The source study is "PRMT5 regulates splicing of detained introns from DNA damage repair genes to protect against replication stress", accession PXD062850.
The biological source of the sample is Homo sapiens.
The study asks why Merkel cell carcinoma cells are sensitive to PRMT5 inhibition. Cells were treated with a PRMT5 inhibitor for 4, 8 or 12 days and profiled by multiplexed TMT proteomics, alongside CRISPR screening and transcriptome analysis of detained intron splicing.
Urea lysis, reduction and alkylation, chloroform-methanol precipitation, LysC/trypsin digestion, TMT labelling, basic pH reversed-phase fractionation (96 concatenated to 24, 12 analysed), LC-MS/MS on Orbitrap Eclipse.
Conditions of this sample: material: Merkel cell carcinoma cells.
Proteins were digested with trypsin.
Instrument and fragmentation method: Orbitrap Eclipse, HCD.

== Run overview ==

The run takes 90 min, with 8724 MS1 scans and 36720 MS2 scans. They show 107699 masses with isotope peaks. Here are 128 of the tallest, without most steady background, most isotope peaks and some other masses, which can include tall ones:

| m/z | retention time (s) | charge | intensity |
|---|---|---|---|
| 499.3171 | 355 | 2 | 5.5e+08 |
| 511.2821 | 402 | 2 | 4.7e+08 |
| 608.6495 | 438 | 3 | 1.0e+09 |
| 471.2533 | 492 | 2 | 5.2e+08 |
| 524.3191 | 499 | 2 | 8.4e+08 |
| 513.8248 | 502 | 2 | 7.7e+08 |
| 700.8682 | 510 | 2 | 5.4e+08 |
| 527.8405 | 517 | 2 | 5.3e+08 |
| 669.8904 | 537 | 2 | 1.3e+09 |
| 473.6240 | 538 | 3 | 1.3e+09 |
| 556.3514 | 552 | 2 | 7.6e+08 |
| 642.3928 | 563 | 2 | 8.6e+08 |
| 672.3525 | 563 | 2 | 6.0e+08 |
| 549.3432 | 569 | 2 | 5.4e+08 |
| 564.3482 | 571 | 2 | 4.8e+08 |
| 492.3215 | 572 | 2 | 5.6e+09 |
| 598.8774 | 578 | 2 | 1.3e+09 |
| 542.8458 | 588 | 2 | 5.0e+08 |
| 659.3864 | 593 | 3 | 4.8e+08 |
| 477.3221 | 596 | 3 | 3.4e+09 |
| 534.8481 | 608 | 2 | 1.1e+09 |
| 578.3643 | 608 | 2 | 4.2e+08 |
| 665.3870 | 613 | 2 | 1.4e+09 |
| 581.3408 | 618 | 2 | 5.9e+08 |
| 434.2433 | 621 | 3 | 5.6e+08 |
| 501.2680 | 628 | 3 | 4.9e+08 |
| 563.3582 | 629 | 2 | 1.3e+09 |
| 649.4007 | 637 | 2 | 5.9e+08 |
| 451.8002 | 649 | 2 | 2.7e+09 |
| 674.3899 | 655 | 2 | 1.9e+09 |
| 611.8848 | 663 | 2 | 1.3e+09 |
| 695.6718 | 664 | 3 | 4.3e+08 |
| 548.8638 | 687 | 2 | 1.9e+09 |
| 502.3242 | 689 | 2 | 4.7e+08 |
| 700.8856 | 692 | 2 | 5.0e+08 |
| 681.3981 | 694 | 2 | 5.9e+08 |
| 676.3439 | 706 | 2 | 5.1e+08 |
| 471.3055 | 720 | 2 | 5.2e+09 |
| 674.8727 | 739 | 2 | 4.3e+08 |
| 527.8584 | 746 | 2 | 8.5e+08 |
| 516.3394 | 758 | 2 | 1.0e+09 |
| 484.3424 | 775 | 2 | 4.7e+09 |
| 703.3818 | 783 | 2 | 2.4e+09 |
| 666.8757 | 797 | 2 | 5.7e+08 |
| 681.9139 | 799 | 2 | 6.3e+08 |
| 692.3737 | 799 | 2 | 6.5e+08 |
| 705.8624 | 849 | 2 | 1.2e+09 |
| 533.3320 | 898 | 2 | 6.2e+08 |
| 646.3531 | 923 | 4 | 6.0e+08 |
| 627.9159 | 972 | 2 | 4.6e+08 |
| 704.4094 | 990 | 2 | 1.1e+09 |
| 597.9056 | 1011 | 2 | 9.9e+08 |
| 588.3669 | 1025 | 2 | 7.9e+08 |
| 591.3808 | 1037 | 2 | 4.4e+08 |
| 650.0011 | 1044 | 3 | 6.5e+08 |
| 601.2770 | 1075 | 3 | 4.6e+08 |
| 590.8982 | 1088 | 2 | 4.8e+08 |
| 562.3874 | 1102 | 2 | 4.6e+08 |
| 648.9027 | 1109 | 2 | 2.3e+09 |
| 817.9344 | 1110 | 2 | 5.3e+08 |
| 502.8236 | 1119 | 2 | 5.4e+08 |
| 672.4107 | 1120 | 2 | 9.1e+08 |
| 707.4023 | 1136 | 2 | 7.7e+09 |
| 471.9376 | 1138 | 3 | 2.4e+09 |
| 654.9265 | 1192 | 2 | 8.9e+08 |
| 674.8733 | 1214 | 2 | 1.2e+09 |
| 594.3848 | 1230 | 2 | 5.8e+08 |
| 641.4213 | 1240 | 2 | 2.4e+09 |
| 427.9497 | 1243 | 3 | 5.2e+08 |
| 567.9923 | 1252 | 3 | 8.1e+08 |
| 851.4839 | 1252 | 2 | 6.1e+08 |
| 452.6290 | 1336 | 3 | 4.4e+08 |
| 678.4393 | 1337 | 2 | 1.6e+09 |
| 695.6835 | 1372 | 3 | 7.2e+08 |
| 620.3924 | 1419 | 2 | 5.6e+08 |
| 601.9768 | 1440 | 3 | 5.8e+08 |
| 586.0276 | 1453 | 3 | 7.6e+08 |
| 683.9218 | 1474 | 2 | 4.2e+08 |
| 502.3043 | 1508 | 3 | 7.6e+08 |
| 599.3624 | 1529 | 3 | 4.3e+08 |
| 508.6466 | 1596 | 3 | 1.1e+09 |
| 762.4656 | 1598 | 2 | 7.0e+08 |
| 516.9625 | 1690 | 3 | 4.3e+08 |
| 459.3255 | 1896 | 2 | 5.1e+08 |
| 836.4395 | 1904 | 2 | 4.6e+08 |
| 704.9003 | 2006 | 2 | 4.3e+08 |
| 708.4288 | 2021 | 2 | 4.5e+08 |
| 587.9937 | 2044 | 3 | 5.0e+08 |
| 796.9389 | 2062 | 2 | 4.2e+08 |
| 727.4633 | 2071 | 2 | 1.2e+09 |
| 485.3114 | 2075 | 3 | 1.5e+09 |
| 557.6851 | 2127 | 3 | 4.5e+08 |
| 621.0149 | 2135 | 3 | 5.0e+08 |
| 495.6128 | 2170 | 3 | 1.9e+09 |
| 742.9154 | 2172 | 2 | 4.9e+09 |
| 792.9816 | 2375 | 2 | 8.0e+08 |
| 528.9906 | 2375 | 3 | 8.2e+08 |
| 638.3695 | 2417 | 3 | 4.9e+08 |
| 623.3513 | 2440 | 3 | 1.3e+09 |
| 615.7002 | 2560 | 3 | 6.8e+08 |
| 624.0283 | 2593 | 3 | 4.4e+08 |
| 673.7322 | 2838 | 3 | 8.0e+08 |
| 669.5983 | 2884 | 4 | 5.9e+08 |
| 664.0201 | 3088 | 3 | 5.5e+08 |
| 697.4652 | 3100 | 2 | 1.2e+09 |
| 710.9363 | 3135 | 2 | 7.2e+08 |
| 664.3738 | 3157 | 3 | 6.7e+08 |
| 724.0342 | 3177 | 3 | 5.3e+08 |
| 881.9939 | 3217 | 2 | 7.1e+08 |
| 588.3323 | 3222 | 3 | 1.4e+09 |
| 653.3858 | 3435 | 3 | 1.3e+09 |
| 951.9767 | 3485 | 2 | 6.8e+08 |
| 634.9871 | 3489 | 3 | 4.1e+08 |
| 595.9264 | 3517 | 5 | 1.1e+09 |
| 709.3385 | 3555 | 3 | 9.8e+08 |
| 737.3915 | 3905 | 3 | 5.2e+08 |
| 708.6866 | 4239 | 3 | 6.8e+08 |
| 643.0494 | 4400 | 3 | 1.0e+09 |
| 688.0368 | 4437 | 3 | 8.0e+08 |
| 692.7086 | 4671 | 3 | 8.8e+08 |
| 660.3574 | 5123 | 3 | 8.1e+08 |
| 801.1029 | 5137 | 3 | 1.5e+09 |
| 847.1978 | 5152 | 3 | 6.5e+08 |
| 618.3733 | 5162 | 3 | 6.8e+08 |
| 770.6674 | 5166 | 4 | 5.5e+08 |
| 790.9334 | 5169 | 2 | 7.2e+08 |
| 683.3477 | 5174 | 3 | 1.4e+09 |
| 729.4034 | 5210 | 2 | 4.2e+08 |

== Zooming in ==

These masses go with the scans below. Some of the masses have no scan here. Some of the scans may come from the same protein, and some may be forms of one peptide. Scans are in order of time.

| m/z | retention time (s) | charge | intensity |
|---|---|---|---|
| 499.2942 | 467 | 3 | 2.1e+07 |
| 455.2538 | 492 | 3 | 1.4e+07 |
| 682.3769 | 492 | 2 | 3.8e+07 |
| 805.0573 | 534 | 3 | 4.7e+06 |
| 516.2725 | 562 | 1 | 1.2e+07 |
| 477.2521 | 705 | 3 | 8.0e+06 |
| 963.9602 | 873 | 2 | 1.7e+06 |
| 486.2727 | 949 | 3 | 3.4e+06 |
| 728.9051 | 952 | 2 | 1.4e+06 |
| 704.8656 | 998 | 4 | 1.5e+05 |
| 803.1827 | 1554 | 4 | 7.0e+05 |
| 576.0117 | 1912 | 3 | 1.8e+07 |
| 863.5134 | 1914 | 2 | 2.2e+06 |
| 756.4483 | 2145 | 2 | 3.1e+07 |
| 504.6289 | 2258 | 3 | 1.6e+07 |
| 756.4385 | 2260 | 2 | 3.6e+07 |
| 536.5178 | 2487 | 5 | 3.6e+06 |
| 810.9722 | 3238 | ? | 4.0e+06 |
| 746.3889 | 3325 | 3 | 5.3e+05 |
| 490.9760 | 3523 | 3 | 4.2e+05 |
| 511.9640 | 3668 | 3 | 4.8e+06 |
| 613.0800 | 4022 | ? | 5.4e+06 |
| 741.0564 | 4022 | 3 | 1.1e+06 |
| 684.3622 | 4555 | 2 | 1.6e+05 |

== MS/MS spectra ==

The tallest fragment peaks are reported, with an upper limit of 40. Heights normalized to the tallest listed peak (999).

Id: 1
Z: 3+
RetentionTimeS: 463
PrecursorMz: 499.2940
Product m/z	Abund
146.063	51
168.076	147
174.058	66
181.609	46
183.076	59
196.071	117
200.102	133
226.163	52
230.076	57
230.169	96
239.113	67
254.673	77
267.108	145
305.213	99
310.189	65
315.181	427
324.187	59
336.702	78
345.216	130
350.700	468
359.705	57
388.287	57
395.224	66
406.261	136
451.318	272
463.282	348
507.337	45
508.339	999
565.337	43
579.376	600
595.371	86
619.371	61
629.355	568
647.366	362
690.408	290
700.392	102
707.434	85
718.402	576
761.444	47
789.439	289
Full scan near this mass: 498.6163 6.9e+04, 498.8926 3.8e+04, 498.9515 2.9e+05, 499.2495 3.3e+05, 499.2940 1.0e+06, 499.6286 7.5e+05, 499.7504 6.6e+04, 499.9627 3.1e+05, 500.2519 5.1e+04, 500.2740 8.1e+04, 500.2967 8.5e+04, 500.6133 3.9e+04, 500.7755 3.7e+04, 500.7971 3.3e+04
Best match: (tmtpro)-TGPSAAQAGK(tmtpro) [99%]
From: Treacle protein (TCOF1, Q13428)
Peaks accounted for: [(451.318, "y1"), (226.163, "y1^2"), (508.339, "y2"), (254.673, "y2^2"), (579.376, "y3"), (707.434, "y4"), (406.261, "b1"), (463.282, "b2"), (647.366, "b4"), (718.402, "b5"), (789.439, "b6"), (690.408, "y4-NH3"), (761.444, "y5-NH3"), (629.355, "b4-H2O"), (700.392, "b5-H2O"), (619.371, "a4"), (200.102, "int AQ"), (305.213, "tag ion")]

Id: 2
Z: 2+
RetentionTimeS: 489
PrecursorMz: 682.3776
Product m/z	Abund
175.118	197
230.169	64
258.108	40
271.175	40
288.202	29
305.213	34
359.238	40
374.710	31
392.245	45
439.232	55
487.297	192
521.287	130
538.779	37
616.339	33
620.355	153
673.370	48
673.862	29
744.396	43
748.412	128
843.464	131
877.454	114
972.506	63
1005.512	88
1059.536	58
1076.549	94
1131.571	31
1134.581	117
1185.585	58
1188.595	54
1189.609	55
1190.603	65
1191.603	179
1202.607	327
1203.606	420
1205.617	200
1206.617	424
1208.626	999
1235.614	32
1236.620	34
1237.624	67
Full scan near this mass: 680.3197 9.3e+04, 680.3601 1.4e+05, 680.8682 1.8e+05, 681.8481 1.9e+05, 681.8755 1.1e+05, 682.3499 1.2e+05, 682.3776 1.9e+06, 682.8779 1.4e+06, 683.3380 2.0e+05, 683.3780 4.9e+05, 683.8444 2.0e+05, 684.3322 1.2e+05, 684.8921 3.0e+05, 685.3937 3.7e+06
Best match: (tmtpro)-SEVQEQAIR [99%]
From: Coiled-coil domain-containing glutamate-rich protein 2 (CCER2, I3L3R5)
Peaks accounted for: [(175.118, "y1"), (288.202, "y2"), (359.238, "y3"), (487.297, "y4"), (616.339, "y5"), (744.396, "y6"), (843.464, "y7"), (972.506, "y8"), (392.245, "b1"), (521.287, "b2"), (620.355, "b3"), (748.412, "b4"), (877.454, "b5"), (1005.512, "b6"), (1076.549, "b7"), (271.175, "y2-NH3"), (673.370, "precursor-H2O^2"), (673.862, "precursor-NH3^2"), (305.213, "tag ion")]

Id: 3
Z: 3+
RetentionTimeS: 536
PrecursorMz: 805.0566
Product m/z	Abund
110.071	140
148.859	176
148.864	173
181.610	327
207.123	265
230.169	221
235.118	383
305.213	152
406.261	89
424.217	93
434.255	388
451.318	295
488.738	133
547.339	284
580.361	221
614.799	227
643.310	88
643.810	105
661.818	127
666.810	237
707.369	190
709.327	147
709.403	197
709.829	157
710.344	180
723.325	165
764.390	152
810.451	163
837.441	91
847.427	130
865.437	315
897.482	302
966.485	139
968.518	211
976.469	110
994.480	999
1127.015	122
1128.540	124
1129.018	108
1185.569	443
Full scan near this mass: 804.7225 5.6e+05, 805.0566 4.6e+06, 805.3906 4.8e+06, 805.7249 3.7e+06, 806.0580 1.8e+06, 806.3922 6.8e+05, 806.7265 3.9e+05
Best match: (tmtpro)-ELC(cam)GTEPHGC(cam)ASTEEK(tmtpro) [99%]
From: Coiled-coil domain-containing glutamate-rich protein 2 (CCER2, I3L3R5)
Peaks accounted for: [(451.318, "y1"), (580.361, "y2"), (709.403, "y3"), (810.451, "y4"), (897.482, "y5"), (968.518, "y6"), (1128.540, "y7"), (1185.569, "y8"), (661.818, "y9^2"), (710.344, "y10^2"), (434.255, "b1"), (547.339, "b2"), (707.369, "b3"), (764.390, "b4"), (865.437, "b5"), (994.480, "b6"), (614.799, "b8^2"), (643.310, "b9^2"), (723.325, "b10^2"), (847.427, "b5-H2O"), (976.469, "b6-H2O"), (406.261, "a1"), (837.441, "a5"), (966.485, "a6"), (207.123, "int PH-CO"), (235.118, "int PH"), (110.071, "imm(H)"), (305.213, "tag ion"), (643.810, "b9^2 13C")]

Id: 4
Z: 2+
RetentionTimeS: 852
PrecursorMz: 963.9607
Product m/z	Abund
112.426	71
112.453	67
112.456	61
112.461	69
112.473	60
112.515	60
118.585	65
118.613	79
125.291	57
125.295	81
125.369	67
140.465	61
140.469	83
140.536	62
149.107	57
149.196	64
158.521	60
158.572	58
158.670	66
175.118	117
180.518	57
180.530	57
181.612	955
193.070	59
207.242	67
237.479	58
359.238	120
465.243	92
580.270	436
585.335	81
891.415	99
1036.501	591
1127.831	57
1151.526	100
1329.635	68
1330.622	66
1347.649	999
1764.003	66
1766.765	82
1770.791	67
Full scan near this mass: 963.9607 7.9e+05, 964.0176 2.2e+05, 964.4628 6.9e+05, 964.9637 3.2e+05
Best match: (tmtpro)-C(cam)DPVDYSNSPEALR [99%]
From: Very long chain fatty acid elongase 1 (ELOVL1, Q9BW60)
Peaks accounted for: [(175.118, "y1"), (359.238, "y3"), (585.335, "y5"), (1036.501, "y9"), (1151.526, "y10"), (1347.649, "y12"), (465.243, "b1"), (580.270, "b2"), (891.415, "b5"), (1329.635, "y12-H2O"), (1330.622, "y12-NH3")]

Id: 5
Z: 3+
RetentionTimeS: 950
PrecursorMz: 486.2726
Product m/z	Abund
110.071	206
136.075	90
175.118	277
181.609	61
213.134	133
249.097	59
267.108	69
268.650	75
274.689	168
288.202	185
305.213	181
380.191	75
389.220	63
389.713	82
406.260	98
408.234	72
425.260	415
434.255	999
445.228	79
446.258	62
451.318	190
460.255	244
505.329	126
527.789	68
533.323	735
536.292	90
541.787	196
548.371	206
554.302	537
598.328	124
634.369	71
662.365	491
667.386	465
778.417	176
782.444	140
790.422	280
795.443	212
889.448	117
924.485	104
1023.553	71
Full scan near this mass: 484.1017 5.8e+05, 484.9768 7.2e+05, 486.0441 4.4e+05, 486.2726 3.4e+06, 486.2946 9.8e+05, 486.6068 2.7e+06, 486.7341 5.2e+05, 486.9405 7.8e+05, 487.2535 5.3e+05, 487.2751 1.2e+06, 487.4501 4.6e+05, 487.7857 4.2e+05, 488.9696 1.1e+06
Best match: (tmtpro)-EVEQLEHLR [99%]
From: Coiled-coil domain-containing glutamate-rich protein 2 (CCER2, I3L3R5)
Peaks accounted for: [(175.118, "y1"), (288.202, "y2"), (425.260, "y3"), (213.134, "y3^2"), (554.302, "y4"), (667.386, "y5"), (795.443, "y6"), (924.485, "y7"), (1023.553, "y8"), (434.255, "b1"), (533.323, "b2"), (662.365, "b3"), (790.422, "b4"), (408.234, "y3-NH3"), (536.292, "y4-H2O"), (268.650, "y4-H2O^2"), (778.417, "y6-NH3"), (389.220, "y6-H2O^2"), (389.713, "y6-NH3^2"), (406.260, "a1"), (505.329, "a2"), (634.369, "a3"), (249.097, "int EH-H2O"), (267.108, "int EH"), (380.191, "int LEH"), (110.071, "imm(H)"), (305.213, "tag ion")]

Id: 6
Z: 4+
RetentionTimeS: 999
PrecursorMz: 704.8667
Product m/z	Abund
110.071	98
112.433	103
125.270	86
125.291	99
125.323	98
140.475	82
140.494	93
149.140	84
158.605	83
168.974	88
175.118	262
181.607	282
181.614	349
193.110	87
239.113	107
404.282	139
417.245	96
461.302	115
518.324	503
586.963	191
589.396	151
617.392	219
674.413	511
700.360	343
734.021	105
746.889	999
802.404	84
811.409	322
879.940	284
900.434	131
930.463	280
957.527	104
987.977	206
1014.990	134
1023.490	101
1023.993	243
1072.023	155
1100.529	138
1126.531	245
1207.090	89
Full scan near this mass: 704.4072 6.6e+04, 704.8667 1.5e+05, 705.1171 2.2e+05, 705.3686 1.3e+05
Best match: (tmtpro)-VGGVGPADTHEPLRPEAEPGELER [99%]
From: Myosin phosphatase Rho-interacting protein (MPRIP, Q6WCQ1)
Peaks accounted for: [(175.118, "y1"), (417.245, "y3"), (700.360, "y6"), (900.434, "y8"), (1126.531, "y10"), (746.889, "y13^2"), (811.409, "y14^2"), (879.940, "y15^2"), (586.963, "y15^3"), (930.463, "y16^2"), (987.977, "y17^2"), (1023.490, "y18^2"), (1072.023, "y19^2"), (1100.529, "y20^2"), (734.021, "y20^3"), (1207.090, "y23^2"), (404.282, "b1"), (461.302, "b2"), (518.324, "b3"), (617.392, "b4"), (674.413, "b5"), (957.527, "b8"), (802.404, "y14-H2O^2"), (1014.990, "y18-NH3^2"), (589.396, "a4"), (239.113, "int TH"), (110.071, "imm(H)"), (1023.993, "y18^2 13C")]

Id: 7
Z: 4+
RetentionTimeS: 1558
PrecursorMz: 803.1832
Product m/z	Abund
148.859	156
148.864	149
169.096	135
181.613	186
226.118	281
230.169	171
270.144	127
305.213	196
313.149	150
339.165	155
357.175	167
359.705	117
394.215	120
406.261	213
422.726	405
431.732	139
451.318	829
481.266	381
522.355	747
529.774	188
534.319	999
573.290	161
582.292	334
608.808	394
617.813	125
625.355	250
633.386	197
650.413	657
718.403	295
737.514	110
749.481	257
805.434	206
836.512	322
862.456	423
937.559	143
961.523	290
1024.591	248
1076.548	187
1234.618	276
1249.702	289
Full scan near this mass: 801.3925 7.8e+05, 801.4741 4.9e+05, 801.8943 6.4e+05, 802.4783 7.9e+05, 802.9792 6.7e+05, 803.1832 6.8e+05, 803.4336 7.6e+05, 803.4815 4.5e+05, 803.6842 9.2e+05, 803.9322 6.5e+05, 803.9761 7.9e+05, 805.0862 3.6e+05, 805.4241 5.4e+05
Best match: (tmtpro)-TQPSSGVDSAVGTLPATSPQSTSVQAK(tmtpro) [99%]
From: Treacle protein (TCOF1, Q13428)
Peaks accounted for: [(451.318, "y1"), (522.355, "y2"), (650.413, "y3"), (749.481, "y4"), (836.512, "y5"), (937.559, "y6"), (1024.591, "y7"), (1249.702, "y9"), (625.355, "y9^2"), (406.261, "b1"), (534.319, "b2"), (718.403, "b4"), (805.434, "b5"), (862.456, "b6"), (961.523, "b7"), (1076.548, "b8"), (1234.618, "b10"), (633.386, "y3-NH3"), (169.096, "int PA"), (226.118, "int QP"), (270.144, "int PAT"), (313.149, "int QPS"), (357.175, "int PATS"), (305.213, "tag ion")]

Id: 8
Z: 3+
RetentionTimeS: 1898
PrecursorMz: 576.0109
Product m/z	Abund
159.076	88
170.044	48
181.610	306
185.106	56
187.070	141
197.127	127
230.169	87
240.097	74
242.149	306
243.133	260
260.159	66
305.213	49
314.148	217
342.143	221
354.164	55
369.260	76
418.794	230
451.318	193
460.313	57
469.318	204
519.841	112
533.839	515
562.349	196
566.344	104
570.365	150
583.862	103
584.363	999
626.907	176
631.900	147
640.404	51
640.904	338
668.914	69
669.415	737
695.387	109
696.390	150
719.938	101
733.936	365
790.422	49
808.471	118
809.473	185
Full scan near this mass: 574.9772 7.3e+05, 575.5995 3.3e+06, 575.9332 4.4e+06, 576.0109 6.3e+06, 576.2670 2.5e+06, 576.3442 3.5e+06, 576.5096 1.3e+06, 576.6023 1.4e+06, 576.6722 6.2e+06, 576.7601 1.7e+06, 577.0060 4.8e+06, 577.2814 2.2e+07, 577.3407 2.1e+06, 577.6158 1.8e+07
Best match: (tmtpro)-K(tmtpro)VTETLGEQL [99%]
From: Coiled-coil domain-containing glutamate-rich protein 2 (CCER2, I3L3R5)
Peaks accounted for: [(260.159, "y2"), (369.260, "b1^2"), (418.794, "b2^2"), (469.318, "b3^2"), (533.839, "b4^2"), (584.363, "b5^2"), (640.904, "b6^2"), (669.415, "b7^2"), (733.936, "b8^2"), (242.149, "y2-H2O"), (243.133, "y2-NH3"), (460.313, "b3-H2O^2"), (631.900, "b6-H2O^2"), (159.076, "int GE-CO"), (187.070, "int GE"), (305.213, "tag ion")]

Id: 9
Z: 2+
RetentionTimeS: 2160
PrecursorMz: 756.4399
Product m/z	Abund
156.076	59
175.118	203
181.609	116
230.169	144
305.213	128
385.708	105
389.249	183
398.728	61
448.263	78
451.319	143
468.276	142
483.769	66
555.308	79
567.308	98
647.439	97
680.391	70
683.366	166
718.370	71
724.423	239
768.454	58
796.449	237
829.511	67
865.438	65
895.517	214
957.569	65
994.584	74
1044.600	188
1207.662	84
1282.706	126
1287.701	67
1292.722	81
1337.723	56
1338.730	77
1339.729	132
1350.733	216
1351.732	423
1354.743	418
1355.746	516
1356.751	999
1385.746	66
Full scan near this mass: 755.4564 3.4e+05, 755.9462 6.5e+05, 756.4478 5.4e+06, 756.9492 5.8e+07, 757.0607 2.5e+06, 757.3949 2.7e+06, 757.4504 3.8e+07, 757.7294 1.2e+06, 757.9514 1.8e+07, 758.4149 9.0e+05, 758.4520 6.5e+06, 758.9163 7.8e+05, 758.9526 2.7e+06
Best match: (tmtpro)-YSQLVVETIR [99%]
From: Histone H1.10 (H1-10, Q92522)
Peaks accounted for: [(175.118, "y1"), (389.249, "y3"), (829.511, "y7"), (957.569, "y8"), (1044.600, "y9"), (468.276, "b1"), (555.308, "b2"), (683.366, "b3"), (796.449, "b4"), (895.517, "b5"), (994.584, "b6"), (768.454, "a4"), (305.213, "tag ion")]

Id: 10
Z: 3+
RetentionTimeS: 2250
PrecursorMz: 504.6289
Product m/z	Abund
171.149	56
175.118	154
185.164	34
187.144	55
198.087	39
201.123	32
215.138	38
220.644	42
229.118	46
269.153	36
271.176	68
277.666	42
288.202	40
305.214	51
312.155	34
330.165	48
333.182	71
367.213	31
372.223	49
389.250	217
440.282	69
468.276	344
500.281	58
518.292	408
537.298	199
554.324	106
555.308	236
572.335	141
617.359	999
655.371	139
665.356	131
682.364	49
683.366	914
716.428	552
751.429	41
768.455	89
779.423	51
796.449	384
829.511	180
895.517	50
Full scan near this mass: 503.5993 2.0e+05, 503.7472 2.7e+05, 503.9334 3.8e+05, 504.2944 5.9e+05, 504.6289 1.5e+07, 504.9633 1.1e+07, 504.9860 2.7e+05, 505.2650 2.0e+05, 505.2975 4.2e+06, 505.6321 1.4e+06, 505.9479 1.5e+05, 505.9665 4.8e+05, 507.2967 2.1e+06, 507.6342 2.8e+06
Same neutral mass as scan 9, at another charge, but 2 min later. The peaks in common include that scan's b1, b2, b3, b4, b5, y1, y3 and y7.
Best match: (tmtpro)-YSQLVVETIR [99%]
From: Histone H1.10 (H1-10, Q92522)
Peaks accounted for: [(175.118, "y1"), (288.202, "y2"), (389.250, "y3"), (518.292, "y4"), (617.359, "y5"), (716.428, "y6"), (829.511, "y7"), (468.276, "b1"), (555.308, "b2"), (683.366, "b3"), (796.449, "b4"), (895.517, "b5"), (271.176, "y2-NH3"), (372.223, "y3-NH3"), (500.281, "y4-H2O"), (537.298, "b2-H2O"), (665.356, "b3-H2O"), (779.423, "b4-NH3"), (440.282, "a1"), (655.371, "a3"), (768.455, "a4"), (187.144, "int TI-CO"), (201.123, "int VE-CO"), (215.138, "int TI"), (229.118, "int VE"), (312.155, "int VET-H2O"), (330.165, "int VET"), (305.214, "tag ion")]

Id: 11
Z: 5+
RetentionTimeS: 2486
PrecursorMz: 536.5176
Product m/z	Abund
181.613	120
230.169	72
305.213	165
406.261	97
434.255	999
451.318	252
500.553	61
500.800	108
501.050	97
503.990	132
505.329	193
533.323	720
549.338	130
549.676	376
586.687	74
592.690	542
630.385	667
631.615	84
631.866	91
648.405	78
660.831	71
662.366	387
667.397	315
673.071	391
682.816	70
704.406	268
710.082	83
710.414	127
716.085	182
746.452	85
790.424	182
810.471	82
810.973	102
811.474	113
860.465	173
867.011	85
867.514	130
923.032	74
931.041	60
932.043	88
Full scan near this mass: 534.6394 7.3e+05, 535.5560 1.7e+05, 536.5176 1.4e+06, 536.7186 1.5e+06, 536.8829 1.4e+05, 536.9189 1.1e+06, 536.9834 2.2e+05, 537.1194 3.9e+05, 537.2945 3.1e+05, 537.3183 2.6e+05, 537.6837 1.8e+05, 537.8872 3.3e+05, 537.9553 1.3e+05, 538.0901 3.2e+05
Compared with scan 5, this peptide measures about 1221.76 Da heavier. Shared peaks include scan 5's b1, b2, b3 and b4.
Best match: (tmtpro)-EVEQLEHLRDELK(tmtpro)K(tmtpro) [95%]
From: Coiled-coil domain-containing glutamate-rich protein 2 (CCER2, I3L3R5)
Peaks accounted for: [(451.318, "y1"), (503.990, "y7^3"), (549.676, "y8^3"), (592.690, "y9^3"), (630.385, "y10^3"), (673.071, "y11^3"), (716.085, "y12^3"), (434.255, "b1"), (533.323, "b2"), (662.366, "b3"), (790.424, "b4"), (406.261, "a1"), (505.329, "a2"), (305.213, "tag ion")]

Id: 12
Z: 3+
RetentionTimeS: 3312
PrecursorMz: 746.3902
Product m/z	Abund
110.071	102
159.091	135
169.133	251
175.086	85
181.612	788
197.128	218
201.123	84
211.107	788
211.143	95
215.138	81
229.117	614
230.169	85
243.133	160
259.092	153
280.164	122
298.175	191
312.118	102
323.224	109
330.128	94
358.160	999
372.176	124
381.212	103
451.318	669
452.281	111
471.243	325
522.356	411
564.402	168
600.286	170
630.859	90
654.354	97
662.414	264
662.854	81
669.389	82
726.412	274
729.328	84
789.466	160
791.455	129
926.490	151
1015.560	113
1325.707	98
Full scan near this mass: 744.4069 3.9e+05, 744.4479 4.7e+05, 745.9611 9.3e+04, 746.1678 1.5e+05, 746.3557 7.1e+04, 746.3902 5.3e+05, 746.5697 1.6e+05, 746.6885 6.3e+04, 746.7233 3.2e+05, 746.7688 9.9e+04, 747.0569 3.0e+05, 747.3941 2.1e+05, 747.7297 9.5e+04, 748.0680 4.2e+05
Best match: (ac)-SVELEEALPVTTAEGM(ox)AK(tmtpro) [99%]
From: Histone H1.10 (H1-10, Q92522)
Peaks accounted for: [(451.318, "y1"), (522.356, "y2"), (669.389, "y3"), (726.412, "y4"), (926.490, "y6"), (662.854, "y10^2"), (229.117, "b2"), (358.160, "b3"), (471.243, "b4"), (600.286, "b5"), (729.328, "b6"), (662.414, "y4-CH4SO"), (791.455, "y5-CH4SO"), (630.859, "y10-CH4SO^2"), (211.107, "b2-H2O"), (201.123, "a2"), (169.133, "int PV-CO"), (197.128, "int PV"), (211.143, "int LP"), (215.138, "int EL-CO"), (243.133, "int EL"), (259.092, "int EE"), (280.164, "int PVT-H2O"), (298.175, "int PVT"), (312.118, "int EEA-H2O"), (330.128, "int EEA"), (372.176, "int ELE")]

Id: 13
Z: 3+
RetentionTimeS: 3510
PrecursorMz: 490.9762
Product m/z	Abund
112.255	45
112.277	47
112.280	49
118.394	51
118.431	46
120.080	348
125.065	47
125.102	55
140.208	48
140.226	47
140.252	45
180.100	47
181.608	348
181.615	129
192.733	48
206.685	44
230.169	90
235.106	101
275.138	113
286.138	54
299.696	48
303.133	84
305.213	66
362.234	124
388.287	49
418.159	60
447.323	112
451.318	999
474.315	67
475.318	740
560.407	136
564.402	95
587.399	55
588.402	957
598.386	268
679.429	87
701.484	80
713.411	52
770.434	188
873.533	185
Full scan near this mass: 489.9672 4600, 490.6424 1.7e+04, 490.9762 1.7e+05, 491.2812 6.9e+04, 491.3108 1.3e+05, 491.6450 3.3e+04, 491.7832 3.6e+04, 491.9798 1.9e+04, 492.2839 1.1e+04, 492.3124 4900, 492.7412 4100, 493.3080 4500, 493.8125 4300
Best match: (tmtpro)-GLLLGDFK(tmtpro) [98%]
From: Coiled-coil domain-containing glutamate-rich protein 2 (CCER2, I3L3R5)
Peaks accounted for: [(451.318, "y1"), (598.386, "y2"), (299.696, "y2^2"), (713.411, "y3"), (770.434, "y4"), (362.234, "b1"), (475.318, "b2"), (588.402, "b3"), (701.484, "b4"), (873.533, "b6"), (447.323, "a2"), (560.407, "a3"), (286.138, "int LGD"), (120.080, "imm(F)"), (305.213, "tag ion")]

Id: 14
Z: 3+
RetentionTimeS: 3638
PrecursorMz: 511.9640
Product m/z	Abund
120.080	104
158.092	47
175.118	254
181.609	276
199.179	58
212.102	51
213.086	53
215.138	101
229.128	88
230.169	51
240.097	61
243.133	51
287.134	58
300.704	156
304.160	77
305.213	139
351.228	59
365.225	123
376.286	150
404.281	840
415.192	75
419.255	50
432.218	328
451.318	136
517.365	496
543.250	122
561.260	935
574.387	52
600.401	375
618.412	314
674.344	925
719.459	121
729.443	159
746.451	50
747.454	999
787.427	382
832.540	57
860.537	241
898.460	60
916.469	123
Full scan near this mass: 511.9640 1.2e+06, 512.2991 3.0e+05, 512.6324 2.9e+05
Best match: (tmtpro)-VLTELLEQER [99%]
From: Treacle protein (TCOF1, Q13428)
Peaks accounted for: [(175.118, "y1"), (304.160, "y2"), (432.218, "y3"), (561.260, "y4"), (674.344, "y5"), (787.427, "y6"), (916.469, "y7"), (404.281, "b1"), (517.365, "b2"), (618.412, "b3"), (747.454, "b4"), (860.537, "b5"), (158.092, "y1-NH3"), (287.134, "y2-NH3"), (415.192, "y3-NH3"), (543.250, "y4-H2O"), (898.460, "y7-H2O"), (600.401, "b3-H2O"), (729.443, "b4-H2O"), (376.286, "a1"), (719.459, "a4"), (832.540, "a5"), (215.138, "int LT"), (243.133, "int EL"), (305.213, "tag ion")]

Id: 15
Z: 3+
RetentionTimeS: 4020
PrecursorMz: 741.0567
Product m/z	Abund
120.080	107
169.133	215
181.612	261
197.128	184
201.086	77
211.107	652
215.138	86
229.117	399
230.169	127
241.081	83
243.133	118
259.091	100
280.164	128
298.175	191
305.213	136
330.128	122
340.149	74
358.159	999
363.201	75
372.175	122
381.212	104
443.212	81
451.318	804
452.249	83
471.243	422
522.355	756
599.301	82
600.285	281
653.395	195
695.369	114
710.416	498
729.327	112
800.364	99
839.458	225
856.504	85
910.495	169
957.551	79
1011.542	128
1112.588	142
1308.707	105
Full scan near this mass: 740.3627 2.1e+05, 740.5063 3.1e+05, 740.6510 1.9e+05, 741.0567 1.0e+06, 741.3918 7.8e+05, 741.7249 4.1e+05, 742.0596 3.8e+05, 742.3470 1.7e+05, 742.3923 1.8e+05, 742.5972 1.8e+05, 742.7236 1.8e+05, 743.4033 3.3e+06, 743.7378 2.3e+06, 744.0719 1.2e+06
Against scan 12, this peptide measures about 16.00 Da lighter. Recurring here: that scan's b2, b3, b4, b5, b6, y1 and y2. Shifted by that mass: that scan's y3 to 653.395, y4 to 710.416, y6 to 910.495.
Best match: (ac)-SVELEEALPVTTAEGMAK(tmtpro) [99%]
From: Histone H1.10 (H1-10, Q92522)
Peaks accounted for: [(451.318, "y1"), (522.355, "y2"), (653.395, "y3"), (710.416, "y4"), (839.458, "y5"), (910.495, "y6"), (1011.542, "y7"), (1112.588, "y8"), (1308.707, "y10"), (229.117, "b2"), (358.159, "b3"), (471.243, "b4"), (600.285, "b5"), (729.327, "b6"), (800.364, "b7"), (211.107, "b2-H2O"), (340.149, "b3-H2O"), (169.133, "int PV-CO"), (197.128, "int PV"), (201.086, "int EA"), (215.138, "int EL-CO"), (241.081, "int EE-H2O"), (243.133, "int EL"), (259.091, "int EE"), (280.164, "int PVT-H2O"), (298.175, "int PVT"), (330.128, "int EEA"), (372.175, "int ELE"), (443.212, "int LEEA"), (599.301, "int PVTTAE"), (305.213, "tag ion")]

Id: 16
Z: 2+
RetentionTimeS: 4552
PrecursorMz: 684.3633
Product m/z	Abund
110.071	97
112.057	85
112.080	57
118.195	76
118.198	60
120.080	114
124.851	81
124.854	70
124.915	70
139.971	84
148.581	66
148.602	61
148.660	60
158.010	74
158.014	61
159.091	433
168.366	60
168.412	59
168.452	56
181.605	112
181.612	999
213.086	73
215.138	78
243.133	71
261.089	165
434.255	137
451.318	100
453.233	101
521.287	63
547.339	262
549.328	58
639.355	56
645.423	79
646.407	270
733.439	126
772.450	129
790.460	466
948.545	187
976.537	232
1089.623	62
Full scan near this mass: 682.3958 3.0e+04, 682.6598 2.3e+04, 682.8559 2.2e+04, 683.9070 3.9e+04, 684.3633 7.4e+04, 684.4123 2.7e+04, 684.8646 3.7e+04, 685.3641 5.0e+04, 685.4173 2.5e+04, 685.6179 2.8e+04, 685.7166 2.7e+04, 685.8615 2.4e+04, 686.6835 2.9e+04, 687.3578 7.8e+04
Best match: (tmtpro)-EIVSGWLEM [99%]
From: Myosin phosphatase Rho-interacting protein (MPRIP, Q6WCQ1)
Peaks accounted for: [(434.255, "b1"), (547.339, "b2"), (646.407, "b3"), (733.439, "b4"), (790.460, "b5"), (976.537, "b6"), (1089.623, "b7"), (261.089, "y2-H2O"), (772.450, "b5-H2O"), (948.545, "a6"), (215.138, "int LE-CO"), (243.133, "int LE"), (159.091, "imm(W)")]

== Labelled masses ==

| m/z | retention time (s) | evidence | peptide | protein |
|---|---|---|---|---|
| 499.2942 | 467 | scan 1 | (tmtpro)-TGPSAAQAGK(tmtpro) | TCOF1 |
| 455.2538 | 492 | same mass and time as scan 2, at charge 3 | (tmtpro)-SEVQEQAIR | CCER2 |
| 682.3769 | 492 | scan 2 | (tmtpro)-SEVQEQAIR | CCER2 |
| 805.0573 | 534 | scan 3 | (tmtpro)-ELC(cam)GTEPHGC(cam)ASTEEK(tmtpro) | CCER2 |
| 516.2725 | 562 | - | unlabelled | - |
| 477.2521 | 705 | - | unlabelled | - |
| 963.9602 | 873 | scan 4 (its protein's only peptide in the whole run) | (tmtpro)-C(cam)DPVDYSNSPEALR | ELOVL1 (rests on one peptide) |
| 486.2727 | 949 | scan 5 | (tmtpro)-EVEQLEHLR | CCER2 |
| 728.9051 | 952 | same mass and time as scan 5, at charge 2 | (tmtpro)-EVEQLEHLR | CCER2 |
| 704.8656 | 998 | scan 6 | (tmtpro)-VGGVGPADTHEPLRPEAEPGELER | MPRIP |
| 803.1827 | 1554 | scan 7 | (tmtpro)-TQPSSGVDSAVGTLPATSPQSTSVQAK(tmtpro) | TCOF1 |
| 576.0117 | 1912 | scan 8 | (tmtpro)-K(tmtpro)VTETLGEQL | CCER2 |
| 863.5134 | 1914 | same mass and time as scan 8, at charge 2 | (tmtpro)-K(tmtpro)VTETLGEQL | CCER2 |
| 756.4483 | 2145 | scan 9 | (tmtpro)-YSQLVVETIR | H1-10 |
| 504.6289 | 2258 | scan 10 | (tmtpro)-YSQLVVETIR | H1-10 |
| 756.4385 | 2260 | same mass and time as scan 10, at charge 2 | (tmtpro)-YSQLVVETIR | H1-10 |
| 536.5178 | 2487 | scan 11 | (tmtpro)-EVEQLEHLRDELK(tmtpro)K(tmtpro) | CCER2 |
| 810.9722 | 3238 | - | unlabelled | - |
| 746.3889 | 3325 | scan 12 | (ac)-SVELEEALPVTTAEGM(ox)AK(tmtpro) | H1-10 |
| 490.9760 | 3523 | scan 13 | (tmtpro)-GLLLGDFK(tmtpro) | CCER2 |
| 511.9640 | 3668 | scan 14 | (tmtpro)-VLTELLEQER | TCOF1 |
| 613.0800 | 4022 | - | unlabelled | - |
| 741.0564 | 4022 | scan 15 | (ac)-SVELEEALPVTTAEGMAK(tmtpro) | H1-10 |
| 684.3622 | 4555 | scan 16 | (tmtpro)-EIVSGWLEM | MPRIP |

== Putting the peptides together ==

- Scans 1, 7 and 14: 3 peptides of Treacle protein (TCOF1, Q13428). These scans cover residues 919-928, 1094-1120 and 1318-1327 of its 1488 residues.
- Scans 2, 3, 5, 8, 11 and 13: 6 peptides of Coiled-coil domain-containing glutamate-rich protein 2 (CCER2, I3L3R5). These scans cover residues 64-87, 115-123 and 240-262 of its 266 residues.
- Scans 6 and 16: 2 peptides of Myosin phosphatase Rho-interacting protein (MPRIP, Q6WCQ1). These scans cover residues 136-144 and 560-583 of its 1025 residues.
- Scans 9, 10, 12 and 15: 2 peptides of Histone H1.10 (H1-10, Q92522). These scans cover residues 2-19 and 48-57 of its 213 residues.